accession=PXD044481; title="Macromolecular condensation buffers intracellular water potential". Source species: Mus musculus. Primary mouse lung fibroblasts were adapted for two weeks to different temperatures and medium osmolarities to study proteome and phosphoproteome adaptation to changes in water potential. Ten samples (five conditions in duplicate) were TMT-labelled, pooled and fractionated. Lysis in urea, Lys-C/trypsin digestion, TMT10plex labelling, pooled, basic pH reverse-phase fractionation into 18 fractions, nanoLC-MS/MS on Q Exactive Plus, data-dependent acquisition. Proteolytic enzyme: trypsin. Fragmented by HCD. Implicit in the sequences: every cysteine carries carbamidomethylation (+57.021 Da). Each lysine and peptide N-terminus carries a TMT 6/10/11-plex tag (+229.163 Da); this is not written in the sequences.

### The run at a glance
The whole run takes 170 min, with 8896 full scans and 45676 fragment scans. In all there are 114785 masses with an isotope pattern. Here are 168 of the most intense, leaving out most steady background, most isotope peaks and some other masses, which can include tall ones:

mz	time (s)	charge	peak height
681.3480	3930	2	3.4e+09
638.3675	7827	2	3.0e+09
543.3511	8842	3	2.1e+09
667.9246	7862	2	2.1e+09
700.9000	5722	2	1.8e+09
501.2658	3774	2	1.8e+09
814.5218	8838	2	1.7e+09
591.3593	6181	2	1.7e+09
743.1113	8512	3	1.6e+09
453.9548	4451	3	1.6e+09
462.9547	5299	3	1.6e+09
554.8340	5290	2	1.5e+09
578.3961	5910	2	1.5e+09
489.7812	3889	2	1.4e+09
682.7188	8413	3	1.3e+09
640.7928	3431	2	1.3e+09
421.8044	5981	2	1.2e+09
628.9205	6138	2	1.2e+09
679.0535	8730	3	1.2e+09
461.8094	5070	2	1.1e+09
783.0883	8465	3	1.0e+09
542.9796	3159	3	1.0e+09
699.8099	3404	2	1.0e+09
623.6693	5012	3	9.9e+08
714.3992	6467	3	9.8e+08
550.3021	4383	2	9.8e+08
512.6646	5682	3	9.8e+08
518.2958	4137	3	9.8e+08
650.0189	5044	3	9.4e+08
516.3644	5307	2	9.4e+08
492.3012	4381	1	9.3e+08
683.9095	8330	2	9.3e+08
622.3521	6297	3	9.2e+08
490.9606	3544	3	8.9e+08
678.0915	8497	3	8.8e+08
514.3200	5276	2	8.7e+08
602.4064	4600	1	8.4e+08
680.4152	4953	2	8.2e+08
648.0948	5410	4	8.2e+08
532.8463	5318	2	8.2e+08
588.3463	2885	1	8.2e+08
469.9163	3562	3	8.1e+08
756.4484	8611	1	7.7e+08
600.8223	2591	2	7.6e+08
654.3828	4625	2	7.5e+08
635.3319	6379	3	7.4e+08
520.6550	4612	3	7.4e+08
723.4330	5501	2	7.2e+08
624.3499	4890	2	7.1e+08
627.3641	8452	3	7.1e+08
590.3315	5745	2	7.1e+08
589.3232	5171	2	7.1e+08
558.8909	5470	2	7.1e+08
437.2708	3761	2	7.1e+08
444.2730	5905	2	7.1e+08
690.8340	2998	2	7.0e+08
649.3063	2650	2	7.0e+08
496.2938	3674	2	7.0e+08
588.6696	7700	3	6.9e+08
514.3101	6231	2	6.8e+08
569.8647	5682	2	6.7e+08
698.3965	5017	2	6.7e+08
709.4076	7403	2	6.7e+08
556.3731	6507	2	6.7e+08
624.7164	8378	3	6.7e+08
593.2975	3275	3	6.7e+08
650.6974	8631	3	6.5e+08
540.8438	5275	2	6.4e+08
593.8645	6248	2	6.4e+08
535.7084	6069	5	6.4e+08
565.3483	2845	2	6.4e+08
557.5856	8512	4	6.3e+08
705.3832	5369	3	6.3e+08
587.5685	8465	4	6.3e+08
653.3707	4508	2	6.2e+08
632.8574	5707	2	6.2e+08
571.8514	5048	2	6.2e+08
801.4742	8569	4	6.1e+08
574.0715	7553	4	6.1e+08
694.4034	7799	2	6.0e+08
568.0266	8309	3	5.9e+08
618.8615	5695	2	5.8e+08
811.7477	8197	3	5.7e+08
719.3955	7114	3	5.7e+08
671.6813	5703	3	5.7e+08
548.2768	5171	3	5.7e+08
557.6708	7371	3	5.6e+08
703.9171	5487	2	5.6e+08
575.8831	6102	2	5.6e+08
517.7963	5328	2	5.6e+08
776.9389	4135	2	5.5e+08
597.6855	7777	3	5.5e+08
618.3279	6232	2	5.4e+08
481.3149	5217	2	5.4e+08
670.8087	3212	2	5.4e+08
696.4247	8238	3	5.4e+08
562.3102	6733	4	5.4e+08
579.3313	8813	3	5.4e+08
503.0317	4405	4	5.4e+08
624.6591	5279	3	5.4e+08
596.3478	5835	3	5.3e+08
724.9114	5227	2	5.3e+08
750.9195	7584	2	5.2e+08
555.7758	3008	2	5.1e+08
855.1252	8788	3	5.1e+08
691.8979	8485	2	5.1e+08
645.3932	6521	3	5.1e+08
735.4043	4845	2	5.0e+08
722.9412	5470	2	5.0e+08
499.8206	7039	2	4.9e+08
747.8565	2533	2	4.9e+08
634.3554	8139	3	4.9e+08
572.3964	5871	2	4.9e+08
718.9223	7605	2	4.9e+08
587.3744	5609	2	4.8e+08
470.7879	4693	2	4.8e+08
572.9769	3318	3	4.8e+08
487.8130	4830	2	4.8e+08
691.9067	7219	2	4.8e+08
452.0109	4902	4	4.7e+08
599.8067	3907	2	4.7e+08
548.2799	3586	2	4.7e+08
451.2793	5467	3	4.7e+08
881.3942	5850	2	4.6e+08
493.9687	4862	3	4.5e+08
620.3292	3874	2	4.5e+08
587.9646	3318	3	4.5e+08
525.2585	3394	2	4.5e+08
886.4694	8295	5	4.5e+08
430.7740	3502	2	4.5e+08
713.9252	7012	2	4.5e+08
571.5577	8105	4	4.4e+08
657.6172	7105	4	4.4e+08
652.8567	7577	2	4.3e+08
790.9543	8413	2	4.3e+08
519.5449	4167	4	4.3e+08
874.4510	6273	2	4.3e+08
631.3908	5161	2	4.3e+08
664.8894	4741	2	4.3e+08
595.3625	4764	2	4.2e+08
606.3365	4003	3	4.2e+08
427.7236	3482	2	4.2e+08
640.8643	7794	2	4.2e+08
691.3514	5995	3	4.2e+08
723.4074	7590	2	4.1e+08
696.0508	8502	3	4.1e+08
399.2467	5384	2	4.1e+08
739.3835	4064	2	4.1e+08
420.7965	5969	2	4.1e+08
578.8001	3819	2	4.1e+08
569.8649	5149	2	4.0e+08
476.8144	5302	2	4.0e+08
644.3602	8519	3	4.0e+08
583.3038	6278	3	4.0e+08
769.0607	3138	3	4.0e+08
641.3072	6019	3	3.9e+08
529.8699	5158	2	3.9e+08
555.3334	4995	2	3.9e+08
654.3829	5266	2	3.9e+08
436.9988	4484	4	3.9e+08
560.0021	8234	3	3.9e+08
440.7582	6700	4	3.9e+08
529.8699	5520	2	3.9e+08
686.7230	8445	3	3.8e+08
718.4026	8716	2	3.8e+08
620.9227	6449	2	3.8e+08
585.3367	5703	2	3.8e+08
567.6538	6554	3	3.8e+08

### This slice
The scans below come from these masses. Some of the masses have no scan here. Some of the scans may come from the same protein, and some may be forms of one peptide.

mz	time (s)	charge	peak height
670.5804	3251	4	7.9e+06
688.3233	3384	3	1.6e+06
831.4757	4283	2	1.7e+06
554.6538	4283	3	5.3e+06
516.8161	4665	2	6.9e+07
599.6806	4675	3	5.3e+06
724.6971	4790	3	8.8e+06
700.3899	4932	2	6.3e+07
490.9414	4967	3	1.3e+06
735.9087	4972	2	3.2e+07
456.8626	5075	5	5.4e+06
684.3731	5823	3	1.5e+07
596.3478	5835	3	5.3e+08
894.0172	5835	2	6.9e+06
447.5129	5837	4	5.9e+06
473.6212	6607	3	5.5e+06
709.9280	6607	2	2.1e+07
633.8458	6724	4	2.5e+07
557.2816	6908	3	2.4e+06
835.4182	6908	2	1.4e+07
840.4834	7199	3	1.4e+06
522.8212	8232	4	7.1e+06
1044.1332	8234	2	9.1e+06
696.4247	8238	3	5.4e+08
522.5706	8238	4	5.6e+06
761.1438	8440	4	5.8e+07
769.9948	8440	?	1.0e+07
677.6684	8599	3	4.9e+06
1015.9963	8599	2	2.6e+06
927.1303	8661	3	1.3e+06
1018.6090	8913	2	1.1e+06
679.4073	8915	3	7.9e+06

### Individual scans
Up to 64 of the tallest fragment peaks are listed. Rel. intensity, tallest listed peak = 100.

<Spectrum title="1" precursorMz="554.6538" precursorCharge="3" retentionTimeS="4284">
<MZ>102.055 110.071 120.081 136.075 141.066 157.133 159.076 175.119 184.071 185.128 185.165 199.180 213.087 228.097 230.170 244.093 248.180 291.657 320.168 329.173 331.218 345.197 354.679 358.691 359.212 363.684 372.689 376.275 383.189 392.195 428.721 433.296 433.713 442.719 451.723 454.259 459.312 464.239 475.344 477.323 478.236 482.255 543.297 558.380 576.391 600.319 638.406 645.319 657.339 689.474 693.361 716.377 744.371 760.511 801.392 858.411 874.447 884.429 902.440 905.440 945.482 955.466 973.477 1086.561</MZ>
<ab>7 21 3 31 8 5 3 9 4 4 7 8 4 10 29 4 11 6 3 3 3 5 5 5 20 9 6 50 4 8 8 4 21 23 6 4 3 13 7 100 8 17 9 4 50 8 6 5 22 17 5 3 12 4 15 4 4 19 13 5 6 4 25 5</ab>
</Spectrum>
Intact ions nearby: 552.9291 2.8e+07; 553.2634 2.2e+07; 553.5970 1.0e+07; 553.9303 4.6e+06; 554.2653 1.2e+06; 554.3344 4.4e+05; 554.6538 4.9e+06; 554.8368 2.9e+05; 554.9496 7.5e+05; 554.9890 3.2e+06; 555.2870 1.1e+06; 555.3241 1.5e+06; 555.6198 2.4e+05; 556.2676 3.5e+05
Labelled peaks:
y1 +K: 376.28
y2 +T: 477.32
y3 +V: 576.39
y4 +L: 689.47
y5 +A: 760.51
b1 +E: 359.21
b3 +PS: 543.30
b4 +G: 600.32
b5 +G: 657.34
b6 +S: 744.37
b7 +G: 801.39
b8 +T: 902.44
b9 +A: 973.48
b10 +L: 1086.56
y2-H2O: 459.31
y3-H2O: 558.38
b8-H2O: 884.43
b9-H2O: 955.47
a1: 331.22
a6: 716.38
a8: 874.45
a9: 945.48
GT-H2O internal: 141.07
AL-CO internal: 157.13
GT internal: 159.08
AL internal: 185.13
Imm-E: 102.06
whole tag: 230.17
Ranked matches:
  EPSGGSGTALVTK (99%)
Source protein: mRNA decay activator protein ZFP36L2 (Zfp36l2, P23949)

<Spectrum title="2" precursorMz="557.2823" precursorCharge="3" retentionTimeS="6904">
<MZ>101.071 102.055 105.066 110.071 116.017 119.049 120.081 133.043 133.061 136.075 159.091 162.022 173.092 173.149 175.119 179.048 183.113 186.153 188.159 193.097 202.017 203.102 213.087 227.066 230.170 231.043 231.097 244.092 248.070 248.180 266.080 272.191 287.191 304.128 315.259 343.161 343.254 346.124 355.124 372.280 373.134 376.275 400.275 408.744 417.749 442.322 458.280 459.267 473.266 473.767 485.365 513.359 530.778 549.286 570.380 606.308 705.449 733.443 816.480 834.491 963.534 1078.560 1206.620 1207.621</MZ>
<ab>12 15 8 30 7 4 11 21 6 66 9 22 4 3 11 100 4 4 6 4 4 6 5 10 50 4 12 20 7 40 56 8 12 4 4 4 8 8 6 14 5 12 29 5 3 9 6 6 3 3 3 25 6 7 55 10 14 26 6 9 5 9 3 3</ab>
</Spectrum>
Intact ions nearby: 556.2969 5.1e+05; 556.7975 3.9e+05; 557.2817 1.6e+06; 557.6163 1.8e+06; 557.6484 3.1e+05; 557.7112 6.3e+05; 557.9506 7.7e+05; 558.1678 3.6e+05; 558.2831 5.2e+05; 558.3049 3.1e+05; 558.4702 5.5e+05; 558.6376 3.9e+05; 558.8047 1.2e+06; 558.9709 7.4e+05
Labelled peaks:
y1 +C: 179.05
y2 +S: 266.08
b1 +G: 287.19
b2 +I: 400.28
b3 +L: 513.36
b4 +G: 570.38
b5 +Y: 733.44
b6 +T: 834.49
b7 +E: 963.53
b8 +D: 1078.56
b9 +Q: 1206.62
y2-H2O: 248.07
b6-H2O: 816.48
a2: 372.28
a3: 485.37
a5: 705.45
TE-CO internal: 203.10
TE-H2O internal: 213.09
TE internal: 231.10
DQ internal: 244.09
DQV internal: 343.16
TED internal: 346.12
EDQ-H2O internal: 355.12
EDQ internal: 373.13
Imm-Q: 101.07
Imm-E: 102.06
Imm-C(cam): 133.04
Imm-Y: 136.08
whole tag: 230.17
b9 13C: 1207.62
Ranked matches:
  GILGYTEDQVVSC (99%)
Source protein: Glyceraldehyde-3-phosphate dehydrogenase (Gapdh, P16858)

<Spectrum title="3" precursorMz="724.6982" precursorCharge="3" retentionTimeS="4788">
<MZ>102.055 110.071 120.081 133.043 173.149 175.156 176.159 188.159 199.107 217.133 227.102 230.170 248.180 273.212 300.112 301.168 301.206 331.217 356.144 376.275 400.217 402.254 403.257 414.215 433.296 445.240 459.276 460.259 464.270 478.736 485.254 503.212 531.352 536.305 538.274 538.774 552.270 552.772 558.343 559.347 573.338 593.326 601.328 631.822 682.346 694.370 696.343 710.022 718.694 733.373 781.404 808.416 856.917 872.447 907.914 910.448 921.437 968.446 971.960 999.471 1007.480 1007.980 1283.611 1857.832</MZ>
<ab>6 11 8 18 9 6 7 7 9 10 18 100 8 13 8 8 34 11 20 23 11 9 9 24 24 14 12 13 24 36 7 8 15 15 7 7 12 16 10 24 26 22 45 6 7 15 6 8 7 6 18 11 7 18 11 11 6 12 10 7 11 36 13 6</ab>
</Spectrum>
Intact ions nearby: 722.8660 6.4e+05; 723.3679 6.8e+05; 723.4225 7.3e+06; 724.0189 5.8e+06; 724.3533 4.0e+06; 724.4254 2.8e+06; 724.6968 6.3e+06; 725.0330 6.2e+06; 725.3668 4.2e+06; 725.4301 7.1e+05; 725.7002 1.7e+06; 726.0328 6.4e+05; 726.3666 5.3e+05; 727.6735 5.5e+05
Labelled peaks:
y1 +K: 376.28
y2 +C: 536.31
y4 +GT: 694.37
y5 +S: 781.40
y6 +E: 910.45
y9 +PFE: 1283.61
y12++ +LCR: 856.92
y13++ +E: 921.44
b1 +T: 331.22
b2 +E: 460.26
b3 +L: 573.34
b4 +C: 733.37
b5++ +R: 445.24
b8++ +PFE: 631.82
b9++ +E: 696.34
b5-NH3: 872.45
b6-NH3++: 485.25
prec-H2O+++: 718.69
PFEE internal: 503.21
Imm-E: 102.06
Imm-F: 120.08
Imm-C(cam): 133.04
whole tag: 230.17
Ranked matches:
  TELCRPFEESGTCK (98%)
Source protein: mRNA decay activator protein ZFP36L2 (Zfp36l2, P23949)

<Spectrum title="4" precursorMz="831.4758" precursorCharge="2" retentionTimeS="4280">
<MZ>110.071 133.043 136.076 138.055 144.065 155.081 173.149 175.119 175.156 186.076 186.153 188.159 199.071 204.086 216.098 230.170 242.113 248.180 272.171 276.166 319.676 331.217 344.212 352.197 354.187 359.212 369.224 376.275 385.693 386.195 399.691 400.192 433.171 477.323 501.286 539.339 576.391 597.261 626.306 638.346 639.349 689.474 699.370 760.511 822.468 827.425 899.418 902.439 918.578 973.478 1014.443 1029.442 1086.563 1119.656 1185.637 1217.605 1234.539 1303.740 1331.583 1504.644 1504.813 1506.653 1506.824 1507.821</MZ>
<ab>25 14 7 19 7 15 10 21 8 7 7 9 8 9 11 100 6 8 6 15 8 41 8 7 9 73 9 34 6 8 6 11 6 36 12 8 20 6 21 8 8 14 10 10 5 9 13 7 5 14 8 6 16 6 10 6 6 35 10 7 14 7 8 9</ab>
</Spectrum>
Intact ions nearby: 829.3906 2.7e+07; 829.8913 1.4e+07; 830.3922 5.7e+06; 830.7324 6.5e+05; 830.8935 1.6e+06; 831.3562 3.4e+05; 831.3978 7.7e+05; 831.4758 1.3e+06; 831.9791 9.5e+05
The same neutral mass as scan 1, at another charge and at about the same time. Recurring here: that scan's b8, b9, b10, y1, y2, y3, y4 and y5.
Labelled peaks:
y1 +K: 376.28
y2 +T: 477.32
y3 +V: 576.39
y4 +L: 689.47
y5 +A: 760.51
y7 +GT: 918.58
y10 +GGS: 1119.66
y12 +PS: 1303.74
b1 +E: 359.21
b8: 902.44
b9 +A: 973.48
b10 +L: 1086.56
b11 +V: 1185.64
a1: 331.22
prec-H2O++: 822.47
PSG internal: 242.11
whole tag: 230.17
Ranked matches:
  EPSGGSGTALVTK (99%)
Source protein: mRNA decay activator protein ZFP36L2 (Zfp36l2, P23949)

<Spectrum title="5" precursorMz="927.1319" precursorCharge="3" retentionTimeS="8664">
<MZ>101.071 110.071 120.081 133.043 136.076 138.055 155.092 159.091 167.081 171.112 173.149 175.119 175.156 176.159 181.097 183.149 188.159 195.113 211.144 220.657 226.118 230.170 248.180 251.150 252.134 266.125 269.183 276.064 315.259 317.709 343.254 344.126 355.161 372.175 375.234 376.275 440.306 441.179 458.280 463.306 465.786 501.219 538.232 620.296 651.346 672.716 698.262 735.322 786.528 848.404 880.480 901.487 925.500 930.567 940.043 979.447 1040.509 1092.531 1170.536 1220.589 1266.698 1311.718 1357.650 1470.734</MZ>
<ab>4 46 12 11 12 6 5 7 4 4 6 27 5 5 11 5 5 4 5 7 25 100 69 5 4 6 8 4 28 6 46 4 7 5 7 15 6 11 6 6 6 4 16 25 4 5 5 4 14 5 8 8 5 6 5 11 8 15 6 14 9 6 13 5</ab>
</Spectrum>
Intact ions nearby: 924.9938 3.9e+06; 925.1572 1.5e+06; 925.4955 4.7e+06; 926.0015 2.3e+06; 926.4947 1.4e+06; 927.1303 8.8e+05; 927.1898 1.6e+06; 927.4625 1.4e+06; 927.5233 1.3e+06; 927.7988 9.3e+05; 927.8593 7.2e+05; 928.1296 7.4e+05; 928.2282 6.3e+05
Labelled peaks:
y1 +R: 175.12
y4 +CWV: 620.30
y5 +D: 735.32
y6 +L: 848.40
y7 +M: 979.45
y8 +L: 1092.53
y9 +Q: 1220.59
y10 +H: 1357.65
y11 +L: 1470.73
y19++: 1170.54
b1 +L: 343.25
b2 +P: 440.31
b6: 880.48
b7 +C: 1040.51
a1: 315.26
PMD internal: 344.13
PPMD internal: 441.18
PPPMD internal: 538.23
PPPMDC internal: 698.26
Imm-Q: 101.07
Imm-H: 110.07
Imm-C(cam): 133.04
Imm-W: 159.09
whole tag: 230.17
Ranked matches:
  LPPPMDCPTALHQLMLDCWVR (99%)
Source protein: Ephrin type-B receptor 3 (Ephb3, P54754)

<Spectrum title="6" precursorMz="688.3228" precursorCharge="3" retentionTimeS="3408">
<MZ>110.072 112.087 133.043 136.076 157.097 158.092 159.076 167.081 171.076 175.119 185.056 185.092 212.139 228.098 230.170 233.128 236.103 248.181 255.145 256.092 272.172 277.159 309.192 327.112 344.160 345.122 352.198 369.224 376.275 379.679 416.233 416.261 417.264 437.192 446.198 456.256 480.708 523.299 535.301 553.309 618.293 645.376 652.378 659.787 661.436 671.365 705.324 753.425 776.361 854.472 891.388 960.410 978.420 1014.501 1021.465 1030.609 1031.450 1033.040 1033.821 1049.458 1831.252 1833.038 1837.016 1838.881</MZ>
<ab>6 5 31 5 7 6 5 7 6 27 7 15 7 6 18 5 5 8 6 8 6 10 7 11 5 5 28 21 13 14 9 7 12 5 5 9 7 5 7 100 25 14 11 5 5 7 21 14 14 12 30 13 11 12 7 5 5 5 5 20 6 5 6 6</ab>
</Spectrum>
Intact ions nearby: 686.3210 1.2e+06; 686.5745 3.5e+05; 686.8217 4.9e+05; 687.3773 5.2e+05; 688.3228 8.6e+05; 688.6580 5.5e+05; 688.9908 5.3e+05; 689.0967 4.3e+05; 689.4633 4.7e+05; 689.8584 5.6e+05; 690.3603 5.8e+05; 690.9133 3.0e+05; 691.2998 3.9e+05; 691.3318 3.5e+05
Labelled peaks:
y1 +R: 175.12
y2 +P: 272.17
y3 +P: 369.22
y4 +S: 456.26
y5 +P: 553.31
y5++: 277.16
y6 +V: 652.38
y7 +T: 753.43
y8 +T: 854.47
y9 +C: 1014.50
b2 +AD: 416.23
b4 +SD: 618.29
b5 +S: 705.32
b6 +A: 776.36
b7 +D: 891.39
b8 +S: 978.42
b9 +A: 1049.46
y1-NH3: 158.09
y2-NH3: 255.15
y3-NH3: 352.20
y5-H2O: 535.30
b8-H2O: 960.41
b9-H2O: 1031.45
a9: 1021.47
PS-CO internal: 157.10
SA internal: 159.08
PS-H2O internal: 167.08
PS internal: 185.09
Imm-R-NH3: 112.09
Imm-C(cam): 133.04
whole tag: 230.17
Ranked matches:
  ADSDSADSACTTVPSPPR (99%)
Source protein: Ephrin type-B receptor 3 (Ephb3, P54754)

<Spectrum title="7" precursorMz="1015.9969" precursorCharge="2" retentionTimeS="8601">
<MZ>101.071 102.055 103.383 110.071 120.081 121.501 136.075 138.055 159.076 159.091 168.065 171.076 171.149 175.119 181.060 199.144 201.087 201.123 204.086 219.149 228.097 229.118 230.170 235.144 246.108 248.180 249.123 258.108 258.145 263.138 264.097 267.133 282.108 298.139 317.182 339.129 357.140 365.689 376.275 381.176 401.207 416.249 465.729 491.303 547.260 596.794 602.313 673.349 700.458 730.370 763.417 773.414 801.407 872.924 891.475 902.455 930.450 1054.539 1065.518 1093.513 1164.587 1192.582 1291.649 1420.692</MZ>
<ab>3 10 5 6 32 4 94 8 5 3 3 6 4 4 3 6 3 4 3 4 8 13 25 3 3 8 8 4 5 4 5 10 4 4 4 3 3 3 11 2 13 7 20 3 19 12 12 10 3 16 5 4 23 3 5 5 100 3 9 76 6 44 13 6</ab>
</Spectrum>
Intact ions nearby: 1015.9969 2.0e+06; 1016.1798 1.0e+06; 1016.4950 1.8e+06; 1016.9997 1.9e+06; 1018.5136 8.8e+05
Labelled peaks:
y2 +FT: 267.13
b1 +W: 416.25
b3 +GE: 602.31
b4 +A: 673.35
b5 +G: 730.37
b6 +A: 801.41
b7 +E: 930.45
b8 +Y: 1093.51
b9 +V: 1192.58
b10 +V: 1291.65
b11 +E: 1420.69
y1-H2O: 102.06
y2-H2O: 249.12
a6: 773.41
a7: 902.46
a8: 1065.52
a9: 1164.59
TG internal: 159.08
VV-CO internal: 171.15
VV internal: 199.14
EA internal: 201.09
VE-CO internal: 201.12
STG-H2O internal: 228.10
VE internal: 229.12
YV-CO internal: 235.14
STG internal: 246.11
GEA internal: 258.11
TGV internal: 258.15
YV internal: 263.14
Imm-F: 120.08
Imm-Y: 136.08
Imm-W: 159.09
whole tag: 230.17
Ranked matches:
  WGEAGAEYVVESTGVFT (99%)
Source protein: Glyceraldehyde-3-phosphate dehydrogenase (Gapdh, P16858)

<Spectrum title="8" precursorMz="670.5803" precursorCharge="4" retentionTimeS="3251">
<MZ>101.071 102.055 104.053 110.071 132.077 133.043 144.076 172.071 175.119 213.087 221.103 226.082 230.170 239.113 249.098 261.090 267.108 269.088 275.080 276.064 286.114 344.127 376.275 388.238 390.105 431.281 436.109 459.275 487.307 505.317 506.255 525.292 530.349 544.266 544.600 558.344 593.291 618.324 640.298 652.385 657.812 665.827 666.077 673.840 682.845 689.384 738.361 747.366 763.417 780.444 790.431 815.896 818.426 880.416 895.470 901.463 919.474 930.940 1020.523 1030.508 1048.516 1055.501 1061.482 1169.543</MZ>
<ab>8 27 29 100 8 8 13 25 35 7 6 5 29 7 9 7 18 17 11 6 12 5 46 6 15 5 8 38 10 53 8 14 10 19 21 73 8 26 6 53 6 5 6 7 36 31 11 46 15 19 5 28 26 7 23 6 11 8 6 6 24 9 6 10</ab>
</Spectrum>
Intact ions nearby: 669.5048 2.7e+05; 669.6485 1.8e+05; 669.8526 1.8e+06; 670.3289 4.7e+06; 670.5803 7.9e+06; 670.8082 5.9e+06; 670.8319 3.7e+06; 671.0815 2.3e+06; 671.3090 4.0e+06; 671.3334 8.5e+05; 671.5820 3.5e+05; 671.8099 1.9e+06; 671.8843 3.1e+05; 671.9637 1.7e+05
Labelled peaks: -
Ranked matches: not identified

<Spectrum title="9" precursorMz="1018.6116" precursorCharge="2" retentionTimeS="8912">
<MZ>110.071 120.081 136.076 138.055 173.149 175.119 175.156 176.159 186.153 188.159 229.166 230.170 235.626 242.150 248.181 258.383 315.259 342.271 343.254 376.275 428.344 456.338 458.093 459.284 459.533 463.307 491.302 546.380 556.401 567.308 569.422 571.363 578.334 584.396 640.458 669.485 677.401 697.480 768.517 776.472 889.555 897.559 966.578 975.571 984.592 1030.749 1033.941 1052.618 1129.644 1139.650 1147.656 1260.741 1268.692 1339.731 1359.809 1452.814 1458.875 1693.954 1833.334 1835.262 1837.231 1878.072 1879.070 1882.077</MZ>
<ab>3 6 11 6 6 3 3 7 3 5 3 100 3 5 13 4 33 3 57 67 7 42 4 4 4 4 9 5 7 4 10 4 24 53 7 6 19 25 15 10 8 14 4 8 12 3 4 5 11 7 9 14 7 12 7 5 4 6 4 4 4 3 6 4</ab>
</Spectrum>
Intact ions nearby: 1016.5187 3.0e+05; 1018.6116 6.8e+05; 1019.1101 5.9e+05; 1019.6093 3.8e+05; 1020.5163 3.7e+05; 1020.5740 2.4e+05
Labelled peaks:
y1 +K: 376.28
y2 +D: 491.30
y3 +S: 578.33
y4 +V: 677.40
y5 +V: 776.47
y6 +L: 889.56
y7 +Y: 1052.62
y8 +S: 1139.65
y9 +E: 1268.69
y10 +A: 1339.73
y11 +I: 1452.81
y13 +LQ: 1693.95
b1 +I: 343.25
b2 +L: 456.34
b3 +Q: 584.40
b4 +I: 697.48
b5 +A: 768.52
b6 +E: 897.56
b7 +S: 984.59
b8 +Y: 1147.66
b9 +L: 1260.74
b10 +V: 1359.81
b11 +V: 1458.88
b7-H2O: 966.58
b8-H2O: 1129.64
a1: 315.26
a2: 428.34
a3: 556.40
a4: 669.49
LQ internal: 242.15
Imm-Y: 136.08
whole tag: 230.17
Ranked matches:
  ILQIAESYLVVSDK (90%)
Source protein: Tubulin-specific chaperone D (Tbcd, Q8BYA0)

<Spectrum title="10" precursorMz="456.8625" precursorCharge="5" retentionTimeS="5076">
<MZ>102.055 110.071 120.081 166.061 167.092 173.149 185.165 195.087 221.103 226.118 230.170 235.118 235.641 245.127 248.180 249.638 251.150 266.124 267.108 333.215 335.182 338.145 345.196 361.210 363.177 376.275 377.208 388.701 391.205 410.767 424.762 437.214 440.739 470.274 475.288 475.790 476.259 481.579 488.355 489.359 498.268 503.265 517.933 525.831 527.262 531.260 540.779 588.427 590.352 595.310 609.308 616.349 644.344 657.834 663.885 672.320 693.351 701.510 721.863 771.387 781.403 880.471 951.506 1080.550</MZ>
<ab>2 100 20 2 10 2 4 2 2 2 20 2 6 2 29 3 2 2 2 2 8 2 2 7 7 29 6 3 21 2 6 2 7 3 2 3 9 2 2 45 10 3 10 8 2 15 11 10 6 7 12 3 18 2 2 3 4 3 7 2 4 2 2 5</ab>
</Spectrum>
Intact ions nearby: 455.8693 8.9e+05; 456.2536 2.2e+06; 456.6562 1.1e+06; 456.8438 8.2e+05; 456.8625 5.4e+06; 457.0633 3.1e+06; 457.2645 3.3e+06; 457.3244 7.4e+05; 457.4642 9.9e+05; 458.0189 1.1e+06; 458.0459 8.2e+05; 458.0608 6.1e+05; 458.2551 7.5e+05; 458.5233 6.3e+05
Labelled peaks:
y1 +K: 376.28
y2 +L: 489.36
y3 +V: 588.43
y4 +L: 701.51
b1 +D: 345.20
b3 +GE: 531.26
b4 +L: 644.34
b5 +H: 781.40
b5++: 391.21
b6 +V: 880.47
b6++: 440.74
b7 +A: 951.51
b7++: 476.26
b8 +E: 1080.55
b8++: 540.78
b9++ +H: 609.31
b10++ +P: 657.83
b11++ +A: 693.35
b12++ +G: 721.86
b12+++: 481.58
b13+++ +H: 527.26
a3: 503.27
a4: 616.35
GH-CO internal: 167.09
GH internal: 195.09
PAG internal: 226.12
HP internal: 235.12
LH internal: 251.15
AGH internal: 266.12
EH internal: 267.11
AEH internal: 338.15
HPAG internal: 363.18
GELH internal: 437.21
Imm-E: 102.06
Imm-H: 110.07
whole tag: 230.17
Ranked matches:
  DGELHVAEHPAGHLVLK (99%)
Source protein: Pumilio homolog 3 (Pum3, Q8BKS9)

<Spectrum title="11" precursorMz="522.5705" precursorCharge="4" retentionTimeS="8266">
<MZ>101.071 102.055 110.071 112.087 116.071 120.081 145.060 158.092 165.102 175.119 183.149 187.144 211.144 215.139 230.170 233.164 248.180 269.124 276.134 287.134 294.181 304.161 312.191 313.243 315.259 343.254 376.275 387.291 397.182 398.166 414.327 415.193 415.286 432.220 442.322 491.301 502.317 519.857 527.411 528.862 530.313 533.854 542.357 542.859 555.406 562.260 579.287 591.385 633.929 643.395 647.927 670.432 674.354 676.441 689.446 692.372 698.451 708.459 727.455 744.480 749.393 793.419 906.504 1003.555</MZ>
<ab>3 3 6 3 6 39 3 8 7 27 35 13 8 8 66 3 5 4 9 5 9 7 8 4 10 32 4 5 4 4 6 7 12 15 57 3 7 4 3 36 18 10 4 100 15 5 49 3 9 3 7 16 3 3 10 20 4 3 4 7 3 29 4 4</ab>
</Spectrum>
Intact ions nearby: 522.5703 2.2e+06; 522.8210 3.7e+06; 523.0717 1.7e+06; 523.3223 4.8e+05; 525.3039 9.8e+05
Labelled peaks:
y1 +R: 175.12
y2 +E: 304.16
y3 +Q: 432.22
y4 +F: 579.29
y5 +I: 692.37
y6 +T: 793.42
y7 +I: 906.50
y8 +P: 1003.56
b1 +L: 343.25
b2 +V: 442.32
b3 +I: 555.41
b4 +N(+0.98): 670.43
b5 +G: 727.46
b6++ +K: 542.86
b7++ +P: 591.39
b8++ +I: 647.93
b9++ +T: 698.45
y1-NH3: 158.09
y2-NH3: 287.13
y3-NH3: 415.19
y4-NH3: 562.26
y5-H2O: 674.35
b6-H2O++: 533.85
b9-H2O++: 689.45
a1: 315.26
a2: 414.33
a3: 527.41
PI-CO internal: 183.15
IT-CO internal: 187.14
PI internal: 211.14
IT internal: 215.14
FQ internal: 276.13
PIT-H2O internal: 294.18
PIT internal: 312.19
GK-CO internal: 387.29
GK internal: 415.29
N(+0.98)GK internal: 530.31
IN(+0.98)GK internal: 643.40
Imm-Q: 101.07
Imm-E: 102.06
Imm-R-NH3: 112.09
Imm-F: 120.08
whole tag: 230.17
Ranked matches:
  LVIN(+0.98)GKPITIFQER (99%)
Source protein: Glyceraldehyde-3-phosphate dehydrogenase (Gapdh, P16858)

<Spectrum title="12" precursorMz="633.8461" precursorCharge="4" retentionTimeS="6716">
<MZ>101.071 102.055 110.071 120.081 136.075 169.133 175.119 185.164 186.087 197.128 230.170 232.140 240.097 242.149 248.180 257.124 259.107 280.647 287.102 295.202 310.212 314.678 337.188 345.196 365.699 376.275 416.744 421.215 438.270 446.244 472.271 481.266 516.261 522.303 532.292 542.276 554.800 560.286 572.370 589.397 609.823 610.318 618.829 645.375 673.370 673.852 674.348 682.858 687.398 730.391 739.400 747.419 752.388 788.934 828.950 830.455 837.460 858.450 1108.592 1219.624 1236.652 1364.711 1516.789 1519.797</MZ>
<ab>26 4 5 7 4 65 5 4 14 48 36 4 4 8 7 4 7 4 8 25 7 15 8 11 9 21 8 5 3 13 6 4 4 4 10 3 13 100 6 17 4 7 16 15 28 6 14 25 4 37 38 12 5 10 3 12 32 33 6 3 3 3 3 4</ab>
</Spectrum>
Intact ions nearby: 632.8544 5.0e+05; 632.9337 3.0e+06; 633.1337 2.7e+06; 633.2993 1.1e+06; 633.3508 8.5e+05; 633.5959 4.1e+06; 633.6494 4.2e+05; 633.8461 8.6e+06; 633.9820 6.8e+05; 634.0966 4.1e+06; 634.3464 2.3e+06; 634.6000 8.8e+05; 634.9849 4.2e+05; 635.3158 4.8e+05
Labelled peaks:
y1 +K: 376.28
y3 +GR: 589.40
y3++: 295.20
y5++ +QD: 416.74
y6++ +E: 481.27
y7 +F: 1108.59
y7++: 554.80
y8 +Q: 1236.65
y8++: 618.83
y9 +Q: 1364.71
y9++: 682.86
y10++ +I: 739.40
y11++ +V: 788.93
y12++ +P: 837.46
b1 +D: 345.20
b2 +T: 446.24
b3 +N: 560.29
b4 +L: 673.37
b5 +G: 730.39
b6 +Q: 858.45
y3-NH3: 572.37
y4-NH3: 687.40
y8-NH3: 1219.62
y8-H2O++: 609.82
y8-NH3++: 610.32
y9-H2O++: 673.85
y9-NH3++: 674.35
y12-NH3++: 828.95
b3-H2O: 542.28
a3: 532.29
a4: 645.38
a6: 830.46
PV-CO internal: 169.13
GQ internal: 186.09
PV internal: 197.13
IQ internal: 242.15
QQ internal: 257.12
PVI internal: 310.21
QPVI internal: 438.27
Imm-Q: 101.07
Imm-E: 102.06
Imm-F: 120.08
whole tag: 230.17
Ranked matches:
  DTNLGQPVIQQFEQDGRK via the M+1 peak (99%)
Source protein: Tissue factor (F3, P20352)

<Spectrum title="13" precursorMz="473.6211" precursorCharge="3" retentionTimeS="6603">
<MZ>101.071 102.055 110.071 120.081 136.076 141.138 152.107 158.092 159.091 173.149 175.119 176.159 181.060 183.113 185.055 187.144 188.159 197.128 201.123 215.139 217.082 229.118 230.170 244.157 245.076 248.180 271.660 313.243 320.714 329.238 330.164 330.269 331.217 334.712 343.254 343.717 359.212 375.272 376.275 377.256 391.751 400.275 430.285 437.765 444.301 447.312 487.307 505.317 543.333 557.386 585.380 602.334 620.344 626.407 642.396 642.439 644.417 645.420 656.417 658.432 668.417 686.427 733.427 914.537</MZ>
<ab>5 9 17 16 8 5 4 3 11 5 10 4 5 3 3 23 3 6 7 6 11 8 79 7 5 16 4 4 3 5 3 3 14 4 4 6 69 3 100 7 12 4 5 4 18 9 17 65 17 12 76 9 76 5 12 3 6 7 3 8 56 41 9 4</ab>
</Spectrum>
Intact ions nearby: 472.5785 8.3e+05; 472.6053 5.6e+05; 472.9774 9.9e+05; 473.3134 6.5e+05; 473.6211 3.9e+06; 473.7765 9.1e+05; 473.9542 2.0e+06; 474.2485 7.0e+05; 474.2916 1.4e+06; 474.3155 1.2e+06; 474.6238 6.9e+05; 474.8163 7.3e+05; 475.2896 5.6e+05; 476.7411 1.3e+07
Labelled peaks:
y1 +K: 376.28
y2 +E: 505.32
y3 +D: 620.34
y4 +L: 733.43
b1 +E: 359.21
b3 +LL: 585.38
b4 +T: 686.43
b6 +LD: 914.54
y2-H2O: 487.31
y2-H2O++: 244.16
y3-H2O: 602.33
b4-H2O: 668.42
a1: 331.22
a2: 444.30
a3: 557.39
a4: 658.43
LT-CO internal: 187.14
LT-H2O internal: 197.13
LD-CO internal: 201.12
LT internal: 215.14
DE-CO internal: 217.08
LD internal: 229.12
DE internal: 245.08
TLD internal: 330.16
Imm-E: 102.06
whole tag: 230.17
Ranked matches:
  ELLTLDEK (99%)
Source protein: Small ribosomal subunit protein uS4 (Rps9, Q6ZWN5)

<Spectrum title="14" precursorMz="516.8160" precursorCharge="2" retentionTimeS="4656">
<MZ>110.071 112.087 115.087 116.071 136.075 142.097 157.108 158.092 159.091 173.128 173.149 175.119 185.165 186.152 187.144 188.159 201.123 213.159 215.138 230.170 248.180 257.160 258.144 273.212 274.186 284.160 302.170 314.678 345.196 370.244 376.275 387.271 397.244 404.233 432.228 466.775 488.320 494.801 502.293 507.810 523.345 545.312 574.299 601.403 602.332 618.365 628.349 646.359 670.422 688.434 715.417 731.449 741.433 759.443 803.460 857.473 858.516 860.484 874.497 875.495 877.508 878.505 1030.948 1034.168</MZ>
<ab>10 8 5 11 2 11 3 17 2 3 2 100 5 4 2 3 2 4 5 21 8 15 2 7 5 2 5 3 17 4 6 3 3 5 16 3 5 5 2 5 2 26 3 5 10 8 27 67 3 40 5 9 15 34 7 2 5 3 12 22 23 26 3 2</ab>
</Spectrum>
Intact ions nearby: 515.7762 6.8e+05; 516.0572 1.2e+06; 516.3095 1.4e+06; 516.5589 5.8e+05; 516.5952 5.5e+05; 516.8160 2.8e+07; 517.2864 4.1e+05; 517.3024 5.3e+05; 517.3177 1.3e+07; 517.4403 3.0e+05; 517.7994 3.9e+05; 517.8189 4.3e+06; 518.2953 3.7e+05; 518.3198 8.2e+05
Labelled peaks:
y1 +R: 175.12
y2 +V: 274.19
y3 +L: 387.27
y4 +T: 488.32
y5 +L: 601.40
y6 +S: 688.43
b1 +D: 345.20
b2 +S: 432.23
b3 +L: 545.31
b4 +T: 646.36
b5 +L: 759.44
b6 +V: 858.52
y1-H2O: 157.11
y1-NH3: 158.09
y2-NH3: 257.16
y3-NH3: 370.24
y6-H2O: 670.42
b4-H2O: 628.35
b5-H2O: 741.43
a2: 404.23
a4: 618.37
a5: 731.45
prec-H2O++: 507.81
SL-CO internal: 173.13
LV-CO internal: 185.17
LT-CO internal: 187.14
SL internal: 201.12
LV internal: 213.16
LT internal: 215.14
SLT-H2O internal: 284.16
SLT internal: 302.17
Imm-R-NH3: 112.09
whole tag: 230.17
Ranked matches:
  DSLTLVR (99%)
Source protein: Tissue factor (F3, P20352)

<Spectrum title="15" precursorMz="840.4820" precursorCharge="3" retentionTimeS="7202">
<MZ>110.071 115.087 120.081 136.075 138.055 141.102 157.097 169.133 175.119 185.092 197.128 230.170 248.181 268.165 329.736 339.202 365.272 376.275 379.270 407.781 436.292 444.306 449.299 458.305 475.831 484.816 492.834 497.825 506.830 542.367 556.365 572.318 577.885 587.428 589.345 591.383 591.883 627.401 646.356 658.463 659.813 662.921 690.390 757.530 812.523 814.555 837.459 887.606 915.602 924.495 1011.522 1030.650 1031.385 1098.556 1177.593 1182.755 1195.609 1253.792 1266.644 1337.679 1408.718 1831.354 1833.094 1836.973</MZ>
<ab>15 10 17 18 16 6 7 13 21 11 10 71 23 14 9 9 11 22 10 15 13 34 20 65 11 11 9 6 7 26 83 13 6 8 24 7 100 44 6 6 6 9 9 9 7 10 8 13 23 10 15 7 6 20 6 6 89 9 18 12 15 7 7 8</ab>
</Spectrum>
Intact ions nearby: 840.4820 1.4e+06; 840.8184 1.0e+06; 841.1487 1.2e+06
Labelled peaks:
y1 +R: 175.12
y5: 589.35
y6 +T: 690.39
y7 +F: 837.46
y8 +S: 924.50
y9 +S: 1011.52
y10 +S: 1098.56
y11 +P: 1195.61
y12 +A: 1266.64
y13 +A: 1337.68
y14 +A: 1408.72
b1 +K: 587.43
b2 +A: 658.46
b2++: 329.74
b3 +V: 757.53
b3++: 379.27
b4 +G: 814.56
b4++: 407.78
b5 +T: 915.60
b5++: 458.31
b6++ +P: 506.83
b7++ +V: 556.37
b8 +A: 1182.76
b8++: 591.88
b9 +A: 1253.79
b9++: 627.40
b10++ +A: 662.92
y5-NH3: 572.32
y11-H2O: 1177.59
b5-H2O++: 449.30
b6-H2O++: 497.83
a5: 887.61
VG internal: 157.10
PV-CO internal: 169.13
PS internal: 185.09
PV internal: 197.13
PVA internal: 268.17
PVAA internal: 339.20
Imm-F: 120.08
whole tag: 230.17
Ranked matches:
  KAVGTPVAAAPSSSFTPGFLR (99%)
Source protein: mRNA decay activator protein ZFP36L2 (Zfp36l2, P23949)

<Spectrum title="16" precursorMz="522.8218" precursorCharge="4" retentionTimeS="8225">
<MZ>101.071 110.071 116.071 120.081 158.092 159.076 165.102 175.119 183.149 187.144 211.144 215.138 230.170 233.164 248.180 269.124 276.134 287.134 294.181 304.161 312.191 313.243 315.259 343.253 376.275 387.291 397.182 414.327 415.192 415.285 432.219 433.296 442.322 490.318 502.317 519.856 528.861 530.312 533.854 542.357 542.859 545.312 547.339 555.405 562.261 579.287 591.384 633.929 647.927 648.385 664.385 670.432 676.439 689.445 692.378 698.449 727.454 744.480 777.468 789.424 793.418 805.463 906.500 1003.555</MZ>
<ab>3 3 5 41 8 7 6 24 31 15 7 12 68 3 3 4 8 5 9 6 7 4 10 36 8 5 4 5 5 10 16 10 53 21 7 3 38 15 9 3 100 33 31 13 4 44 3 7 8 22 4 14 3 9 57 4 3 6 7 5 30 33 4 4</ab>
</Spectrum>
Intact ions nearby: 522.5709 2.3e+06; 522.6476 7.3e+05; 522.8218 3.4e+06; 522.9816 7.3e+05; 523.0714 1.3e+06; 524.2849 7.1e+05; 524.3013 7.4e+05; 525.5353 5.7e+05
Labelled peaks:
y1 +R: 175.12
y2 +E: 304.16
y3 +Q: 432.22
y4 +F: 579.29
y5 +I: 692.38
y6 +T: 793.42
y7 +I: 906.50
y8 +P: 1003.56
b1 +L: 343.25
b2 +V: 442.32
b3 +I: 555.41
b4 +N(+0.98): 670.43
b5 +G: 727.45
b6++ +K: 542.86
b7++ +P: 591.38
b8++ +I: 647.93
b9++ +T: 698.45
y1-NH3: 158.09
y2-NH3: 287.13
y3-NH3: 415.19
y4-NH3: 562.26
b6-H2O++: 533.85
b9-H2O++: 689.45
a1: 315.26
a2: 414.33
PI-CO internal: 183.15
IT-CO internal: 187.14
PI internal: 211.14
IT internal: 215.14
FQ internal: 276.13
PIT-H2O internal: 294.18
PIT internal: 312.19
GK-CO internal: 387.29
GK internal: 415.29
N(+0.98)GK internal: 530.31
Imm-Q: 101.07
Imm-F: 120.08
whole tag: 230.17
Ranked matches:
  LVIN(+0.98)GKPITIFQER via the M+1 peak (90%)
Source protein: Glyceraldehyde-3-phosphate dehydrogenase (Gapdh, P16858)

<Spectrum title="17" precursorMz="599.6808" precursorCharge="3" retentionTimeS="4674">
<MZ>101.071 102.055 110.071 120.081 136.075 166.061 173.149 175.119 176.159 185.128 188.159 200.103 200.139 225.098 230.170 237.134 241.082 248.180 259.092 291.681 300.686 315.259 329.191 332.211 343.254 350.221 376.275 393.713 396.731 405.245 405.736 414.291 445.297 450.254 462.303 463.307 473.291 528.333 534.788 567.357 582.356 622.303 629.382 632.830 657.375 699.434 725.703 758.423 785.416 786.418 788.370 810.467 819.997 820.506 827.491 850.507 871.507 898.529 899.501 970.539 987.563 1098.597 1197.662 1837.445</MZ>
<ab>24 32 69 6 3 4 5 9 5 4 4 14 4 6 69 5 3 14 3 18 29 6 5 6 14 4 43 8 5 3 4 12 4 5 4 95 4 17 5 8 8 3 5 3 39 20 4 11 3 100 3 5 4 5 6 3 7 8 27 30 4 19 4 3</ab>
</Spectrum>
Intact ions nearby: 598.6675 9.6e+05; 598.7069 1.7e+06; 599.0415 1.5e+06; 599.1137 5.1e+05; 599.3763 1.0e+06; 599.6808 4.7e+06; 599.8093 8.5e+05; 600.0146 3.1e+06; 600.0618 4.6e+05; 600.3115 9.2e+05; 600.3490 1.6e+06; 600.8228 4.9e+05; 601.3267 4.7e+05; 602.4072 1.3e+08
Labelled peaks:
y1 +K: 376.28
y2 +S: 463.31
y3++ +H: 300.69
y4 +V: 699.43
y4++: 350.22
y5 +Q: 827.49
y6 +A: 898.53
b1 +L: 343.25
b2 +A: 414.29
b3 +N: 528.33
b4 +E: 657.38
b5 +E: 786.42
b6 +I: 899.50
b7 +A: 970.54
b8 +Q: 1098.60
b9 +V: 1197.66
y2-H2O: 445.30
y3-H2O: 582.36
y3-H2O++: 291.68
y5-NH3: 810.47
y5-H2O++: 405.25
y5-NH3++: 405.74
a1: 315.26
a4: 629.38
a5: 758.42
a6: 871.51
IA internal: 185.13
AQ internal: 200.10
HS internal: 225.10
VH internal: 237.13
EE-H2O internal: 241.08
EE internal: 259.09
Imm-Q: 101.07
Imm-E: 102.06
Imm-H: 110.07
whole tag: 230.17
Ranked matches:
  LANEEIAQVHSK (99%)
Source protein: Transforming acidic coiled-coil-containing protein 3 (Tacc3, Q9JJ11)

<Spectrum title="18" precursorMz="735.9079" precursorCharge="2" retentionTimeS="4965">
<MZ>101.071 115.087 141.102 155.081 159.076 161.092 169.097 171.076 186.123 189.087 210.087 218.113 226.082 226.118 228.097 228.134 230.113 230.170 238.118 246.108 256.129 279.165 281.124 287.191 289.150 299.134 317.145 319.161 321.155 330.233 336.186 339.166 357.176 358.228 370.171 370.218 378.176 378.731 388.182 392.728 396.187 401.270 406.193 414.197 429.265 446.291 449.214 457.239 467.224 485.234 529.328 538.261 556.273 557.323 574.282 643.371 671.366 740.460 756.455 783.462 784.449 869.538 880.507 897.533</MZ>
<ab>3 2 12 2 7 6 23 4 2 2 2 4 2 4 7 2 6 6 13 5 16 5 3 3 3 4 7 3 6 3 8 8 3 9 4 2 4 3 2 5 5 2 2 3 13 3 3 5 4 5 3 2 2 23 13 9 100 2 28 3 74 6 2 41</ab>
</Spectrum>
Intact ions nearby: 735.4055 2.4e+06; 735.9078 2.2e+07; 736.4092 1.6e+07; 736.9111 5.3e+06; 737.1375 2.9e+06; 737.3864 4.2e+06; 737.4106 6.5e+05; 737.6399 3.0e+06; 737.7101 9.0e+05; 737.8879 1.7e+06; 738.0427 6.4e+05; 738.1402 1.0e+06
Labelled peaks:
y2 +AA: 161.09
y3 +G: 218.11
y4 +T: 319.16
y5 +S: 406.19
y7 +PA: 574.28
b1 +G: 287.19
b2 +A: 358.23
b3 +A: 429.27
b4 +Q: 557.32
b5 +N: 671.37
b6 +I: 784.45
b7 +I: 897.53
y5-H2O: 388.18
y7-H2O: 556.27
b7-NH3: 880.51
a2: 330.23
a3: 401.27
a4: 529.33
a5: 643.37
a6: 756.46
a7: 869.54
PA-CO internal: 141.10
AS internal: 159.08
PA internal: 169.10
ST-H2O internal: 171.08
ST internal: 189.09
STG-H2O internal: 228.10
NI internal: 228.13
TGA internal: 230.11
PAS-H2O internal: 238.12
STG internal: 246.11
PAS internal: 256.13
ASTG internal: 317.15
PAST internal: 357.18
PASTG internal: 414.20
PASTGA internal: 485.23
Imm-Q: 101.07
whole tag: 230.17
Ranked matches:
  GAAQNIIPASTGAA (99%)
Source protein: Glyceraldehyde-3-phosphate dehydrogenase (Gapdh, P16858)

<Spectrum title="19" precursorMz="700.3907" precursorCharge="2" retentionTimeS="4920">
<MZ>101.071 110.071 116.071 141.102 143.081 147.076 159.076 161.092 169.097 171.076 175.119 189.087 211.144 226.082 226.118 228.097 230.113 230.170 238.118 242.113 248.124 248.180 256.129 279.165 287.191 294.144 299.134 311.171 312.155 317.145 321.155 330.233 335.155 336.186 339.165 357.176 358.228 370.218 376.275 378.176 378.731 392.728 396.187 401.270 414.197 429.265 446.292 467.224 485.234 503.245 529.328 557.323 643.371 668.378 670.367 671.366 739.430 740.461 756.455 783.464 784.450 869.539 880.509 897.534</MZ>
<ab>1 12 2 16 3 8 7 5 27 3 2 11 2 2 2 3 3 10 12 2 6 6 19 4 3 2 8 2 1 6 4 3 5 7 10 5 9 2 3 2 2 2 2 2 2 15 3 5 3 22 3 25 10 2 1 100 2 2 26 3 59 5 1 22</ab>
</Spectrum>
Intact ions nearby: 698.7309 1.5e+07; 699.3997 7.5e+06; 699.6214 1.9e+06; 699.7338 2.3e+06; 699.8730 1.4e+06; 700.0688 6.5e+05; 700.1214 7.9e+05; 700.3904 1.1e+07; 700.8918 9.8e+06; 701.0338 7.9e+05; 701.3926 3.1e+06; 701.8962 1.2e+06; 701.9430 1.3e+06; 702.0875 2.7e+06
Relative to scan 18, the neutral mass is about 71.03 Da lighter. Shared peaks include scan 18's b1, b2, b3, b4, b5, b6 and b7. Moved by the same mass: scan 18's y3 to 147.08 (y2 here), y4 to 248.12 (y3 here), y5 to 335.16 (y4 here), y7 to 503.25 (y6 here).
Labelled peaks:
y2 +GA: 147.08
y3 +T: 248.12
y4 +S: 335.16
y6 +PA: 503.25
b1 +G: 287.19
b2 +A: 358.23
b3 +A: 429.27
b4 +Q: 557.32
b5 +N: 671.37
b6 +I: 784.45
b7 +I: 897.53
y3-H2O: 230.11
y4-H2O: 317.15
y6-H2O: 485.23
b7-NH3: 880.51
a2: 330.23
a3: 401.27
a4: 529.33
a5: 643.37
a6: 756.46
a7: 869.54
PA-CO internal: 141.10
AA internal: 143.08
AS internal: 159.08
ST-CO internal: 161.09
PA internal: 169.10
ST-H2O internal: 171.08
ST internal: 189.09
IP internal: 211.14
PAS-H2O internal: 238.12
PAS internal: 256.13
PAST internal: 357.18
PASTG internal: 414.20
Imm-Q: 101.07
whole tag: 230.17
Ranked matches:
  GAAQNIIPASTGA (99%)
Source protein: Glyceraldehyde-3-phosphate dehydrogenase (Gapdh, P16858)

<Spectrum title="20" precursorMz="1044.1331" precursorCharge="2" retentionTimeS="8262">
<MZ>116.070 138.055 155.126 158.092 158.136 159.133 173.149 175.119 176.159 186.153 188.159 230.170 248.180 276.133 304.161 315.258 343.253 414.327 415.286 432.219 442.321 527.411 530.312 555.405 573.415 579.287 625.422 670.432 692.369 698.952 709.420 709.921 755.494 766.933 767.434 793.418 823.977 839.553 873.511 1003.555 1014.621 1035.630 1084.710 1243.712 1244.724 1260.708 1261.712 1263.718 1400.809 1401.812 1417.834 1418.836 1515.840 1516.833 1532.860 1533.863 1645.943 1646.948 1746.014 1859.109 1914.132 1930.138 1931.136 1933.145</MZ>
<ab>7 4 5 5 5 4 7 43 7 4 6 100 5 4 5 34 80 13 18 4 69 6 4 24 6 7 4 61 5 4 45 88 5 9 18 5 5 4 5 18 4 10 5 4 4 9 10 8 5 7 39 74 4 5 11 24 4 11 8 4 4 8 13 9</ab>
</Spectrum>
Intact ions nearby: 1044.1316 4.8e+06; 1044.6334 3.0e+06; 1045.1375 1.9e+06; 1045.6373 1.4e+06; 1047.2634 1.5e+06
Same neutral mass as scan 11, at another charge and at about the same time. The peaks in common include scan 11's b4, y1, y2, y3, y4, y5, y6 and y8.
Labelled peaks:
y1 +R: 175.12
y2 +E: 304.16
y3 +Q: 432.22
y4 +F: 579.29
y5 +I: 692.37
y6 +T: 793.42
y8 +PI: 1003.56
y10 +GK: 1417.83
y10++: 709.42
y11 +N(+0.98): 1532.86
y11++: 766.93
y12 +I: 1645.94
b1 +L: 343.25
b2 +V: 442.32
b3 +I: 555.41
b4 +N(+0.98): 670.43
b6 +GK: 1084.71
y1-NH3: 158.09
y10-NH3: 1400.81
y11-NH3: 1515.84
a1: 315.26
a2: 414.33
a3: 527.41
FQ internal: 276.13
GK internal: 415.29
N(+0.98)GK internal: 530.31
GKPI internal: 625.42
whole tag: 230.17
y10-NH3 13C: 1401.81
y11-NH3 13C: 1516.83
Ranked matches:
  LVIN(+0.98)GKPITIFQER (99%)
Source protein: Glyceraldehyde-3-phosphate dehydrogenase (Gapdh, P16858)

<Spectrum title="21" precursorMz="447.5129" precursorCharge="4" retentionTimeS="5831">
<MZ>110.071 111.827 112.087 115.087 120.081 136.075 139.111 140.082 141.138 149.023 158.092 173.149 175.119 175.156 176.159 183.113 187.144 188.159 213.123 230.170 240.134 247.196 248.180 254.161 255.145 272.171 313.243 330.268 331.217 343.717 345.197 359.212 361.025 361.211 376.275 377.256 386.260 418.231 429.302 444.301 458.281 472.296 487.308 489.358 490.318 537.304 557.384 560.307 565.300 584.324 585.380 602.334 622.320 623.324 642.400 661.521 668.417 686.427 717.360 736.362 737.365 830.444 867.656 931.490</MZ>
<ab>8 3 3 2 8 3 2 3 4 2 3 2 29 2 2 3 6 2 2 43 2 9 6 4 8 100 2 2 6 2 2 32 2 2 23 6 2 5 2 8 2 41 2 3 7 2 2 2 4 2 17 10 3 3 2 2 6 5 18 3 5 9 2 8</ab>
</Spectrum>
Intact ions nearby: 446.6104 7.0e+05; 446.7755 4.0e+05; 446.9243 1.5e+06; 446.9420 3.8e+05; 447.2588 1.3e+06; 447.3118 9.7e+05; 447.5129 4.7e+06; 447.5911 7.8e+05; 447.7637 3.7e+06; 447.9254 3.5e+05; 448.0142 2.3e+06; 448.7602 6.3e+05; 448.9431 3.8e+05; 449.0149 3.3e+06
Relative to scan 13, the neutral mass is about 368.18 Da heavier. The peaks in common include that scan's b1, b3 and b4.
Labelled peaks:
y1 +R: 175.12
y2 +P: 272.17
b1 +E: 359.21
b2 +L: 472.30
b3 +L: 585.38
b4 +T: 686.43
y1-NH3: 158.09
y2-H2O: 254.16
y2-NH3: 255.15
b4-H2O: 668.42
a1: 331.22
a2: 444.30
a3: 557.38
EK internal: 487.31
DEK-H2O internal: 584.32
DEK internal: 602.33
DEKD internal: 717.36
Imm-R-NH3: 112.09
whole tag: 230.17
Ranked matches:
  ELLTLDEKDPR (99%)
Source protein: Small ribosomal subunit protein uS4 (Rps9, Q6ZWN5)

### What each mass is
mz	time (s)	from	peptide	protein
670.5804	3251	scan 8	not assigned	-
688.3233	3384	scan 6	ADSDSADSACTTVPSPPR	Ephb3
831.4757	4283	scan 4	EPSGGSGTALVTK	Zfp36l2
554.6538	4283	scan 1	EPSGGSGTALVTK	Zfp36l2
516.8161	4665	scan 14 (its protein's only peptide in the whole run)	DSLTLVR	F3 (rests on one peptide)
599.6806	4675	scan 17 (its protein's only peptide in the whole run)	LANEEIAQVHSK	Tacc3 (rests on one peptide)
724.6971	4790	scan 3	TELCRPFEESGTCK	Zfp36l2
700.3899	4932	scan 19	GAAQNIIPASTGA	Gapdh
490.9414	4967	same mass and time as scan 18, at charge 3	GAAQNIIPASTGAA	Gapdh
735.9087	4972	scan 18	GAAQNIIPASTGAA	Gapdh
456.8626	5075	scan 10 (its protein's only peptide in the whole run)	DGELHVAEHPAGHLVLK	Pum3 (rests on one peptide)
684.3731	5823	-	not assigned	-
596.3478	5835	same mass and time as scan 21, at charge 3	ELLTLDEKDPR	Rps9
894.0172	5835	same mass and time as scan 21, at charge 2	ELLTLDEKDPR	Rps9
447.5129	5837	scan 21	ELLTLDEKDPR	Rps9
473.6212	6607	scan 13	ELLTLDEK	Rps9
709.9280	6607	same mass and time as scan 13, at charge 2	ELLTLDEK	Rps9
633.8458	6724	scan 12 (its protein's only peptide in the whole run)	DTNLGQPVIQQFEQDGRK via the M+1 peak	F3 (rests on one peptide)
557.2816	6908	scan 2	GILGYTEDQVVSC	Gapdh
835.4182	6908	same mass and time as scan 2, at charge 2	GILGYTEDQVVSC	Gapdh
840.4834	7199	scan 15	KAVGTPVAAAPSSSFTPGFLR	Zfp36l2
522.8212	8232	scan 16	LVIN(+0.98)GKPITIFQER via the M+1 peak	Gapdh
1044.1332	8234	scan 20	LVIN(+0.98)GKPITIFQER	Gapdh
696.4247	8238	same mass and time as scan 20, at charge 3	LVIN(+0.98)GKPITIFQER	Gapdh
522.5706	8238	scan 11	LVIN(+0.98)GKPITIFQER	Gapdh
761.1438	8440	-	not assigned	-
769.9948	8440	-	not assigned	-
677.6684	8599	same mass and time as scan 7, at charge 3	WGEAGAEYVVESTGVFT	Gapdh
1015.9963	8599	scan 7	WGEAGAEYVVESTGVFT	Gapdh
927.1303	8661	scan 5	LPPPMDCPTALHQLMLDCWVR	Ephb3
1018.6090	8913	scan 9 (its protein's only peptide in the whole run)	ILQIAESYLVVSDK	Tbcd (rests on one peptide)
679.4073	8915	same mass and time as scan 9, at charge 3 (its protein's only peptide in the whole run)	ILQIAESYLVVSDK	Tbcd (rests on one peptide)

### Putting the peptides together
- Scans 1, 3, 4 and 15: 3 peptides of mRNA decay activator protein ZFP36L2 (Zfp36l2, P23949). These scans cover residues 34-54, 105-117 and 158-171 of its 484 residues.
- Scans 2, 7, 11, 16, 18, 19 and 20: 5 peptides of Glyceraldehyde-3-phosphate dehydrogenase (Gapdh, P16858). These scans cover residues 65-78, 85-101, 199-212 and 270-282 of its 333 residues.
- Scans 5 and 6: 2 peptides of Ephrin type-B receptor 3 (Ephb3, P54754). These scans cover residues 319-336 and 852-872 of its 993 residues.
- Scans 12 and 14: 2 peptides of Tissue factor (F3, P20352). These scans cover residues 137-154 and 161-167 of its 294 residues.
- Scans 13 and 21: 2 peptides of Small ribosomal subunit protein uS4 (Rps9, Q6ZWN5). These scans cover residues 59-69 of its 194 residues.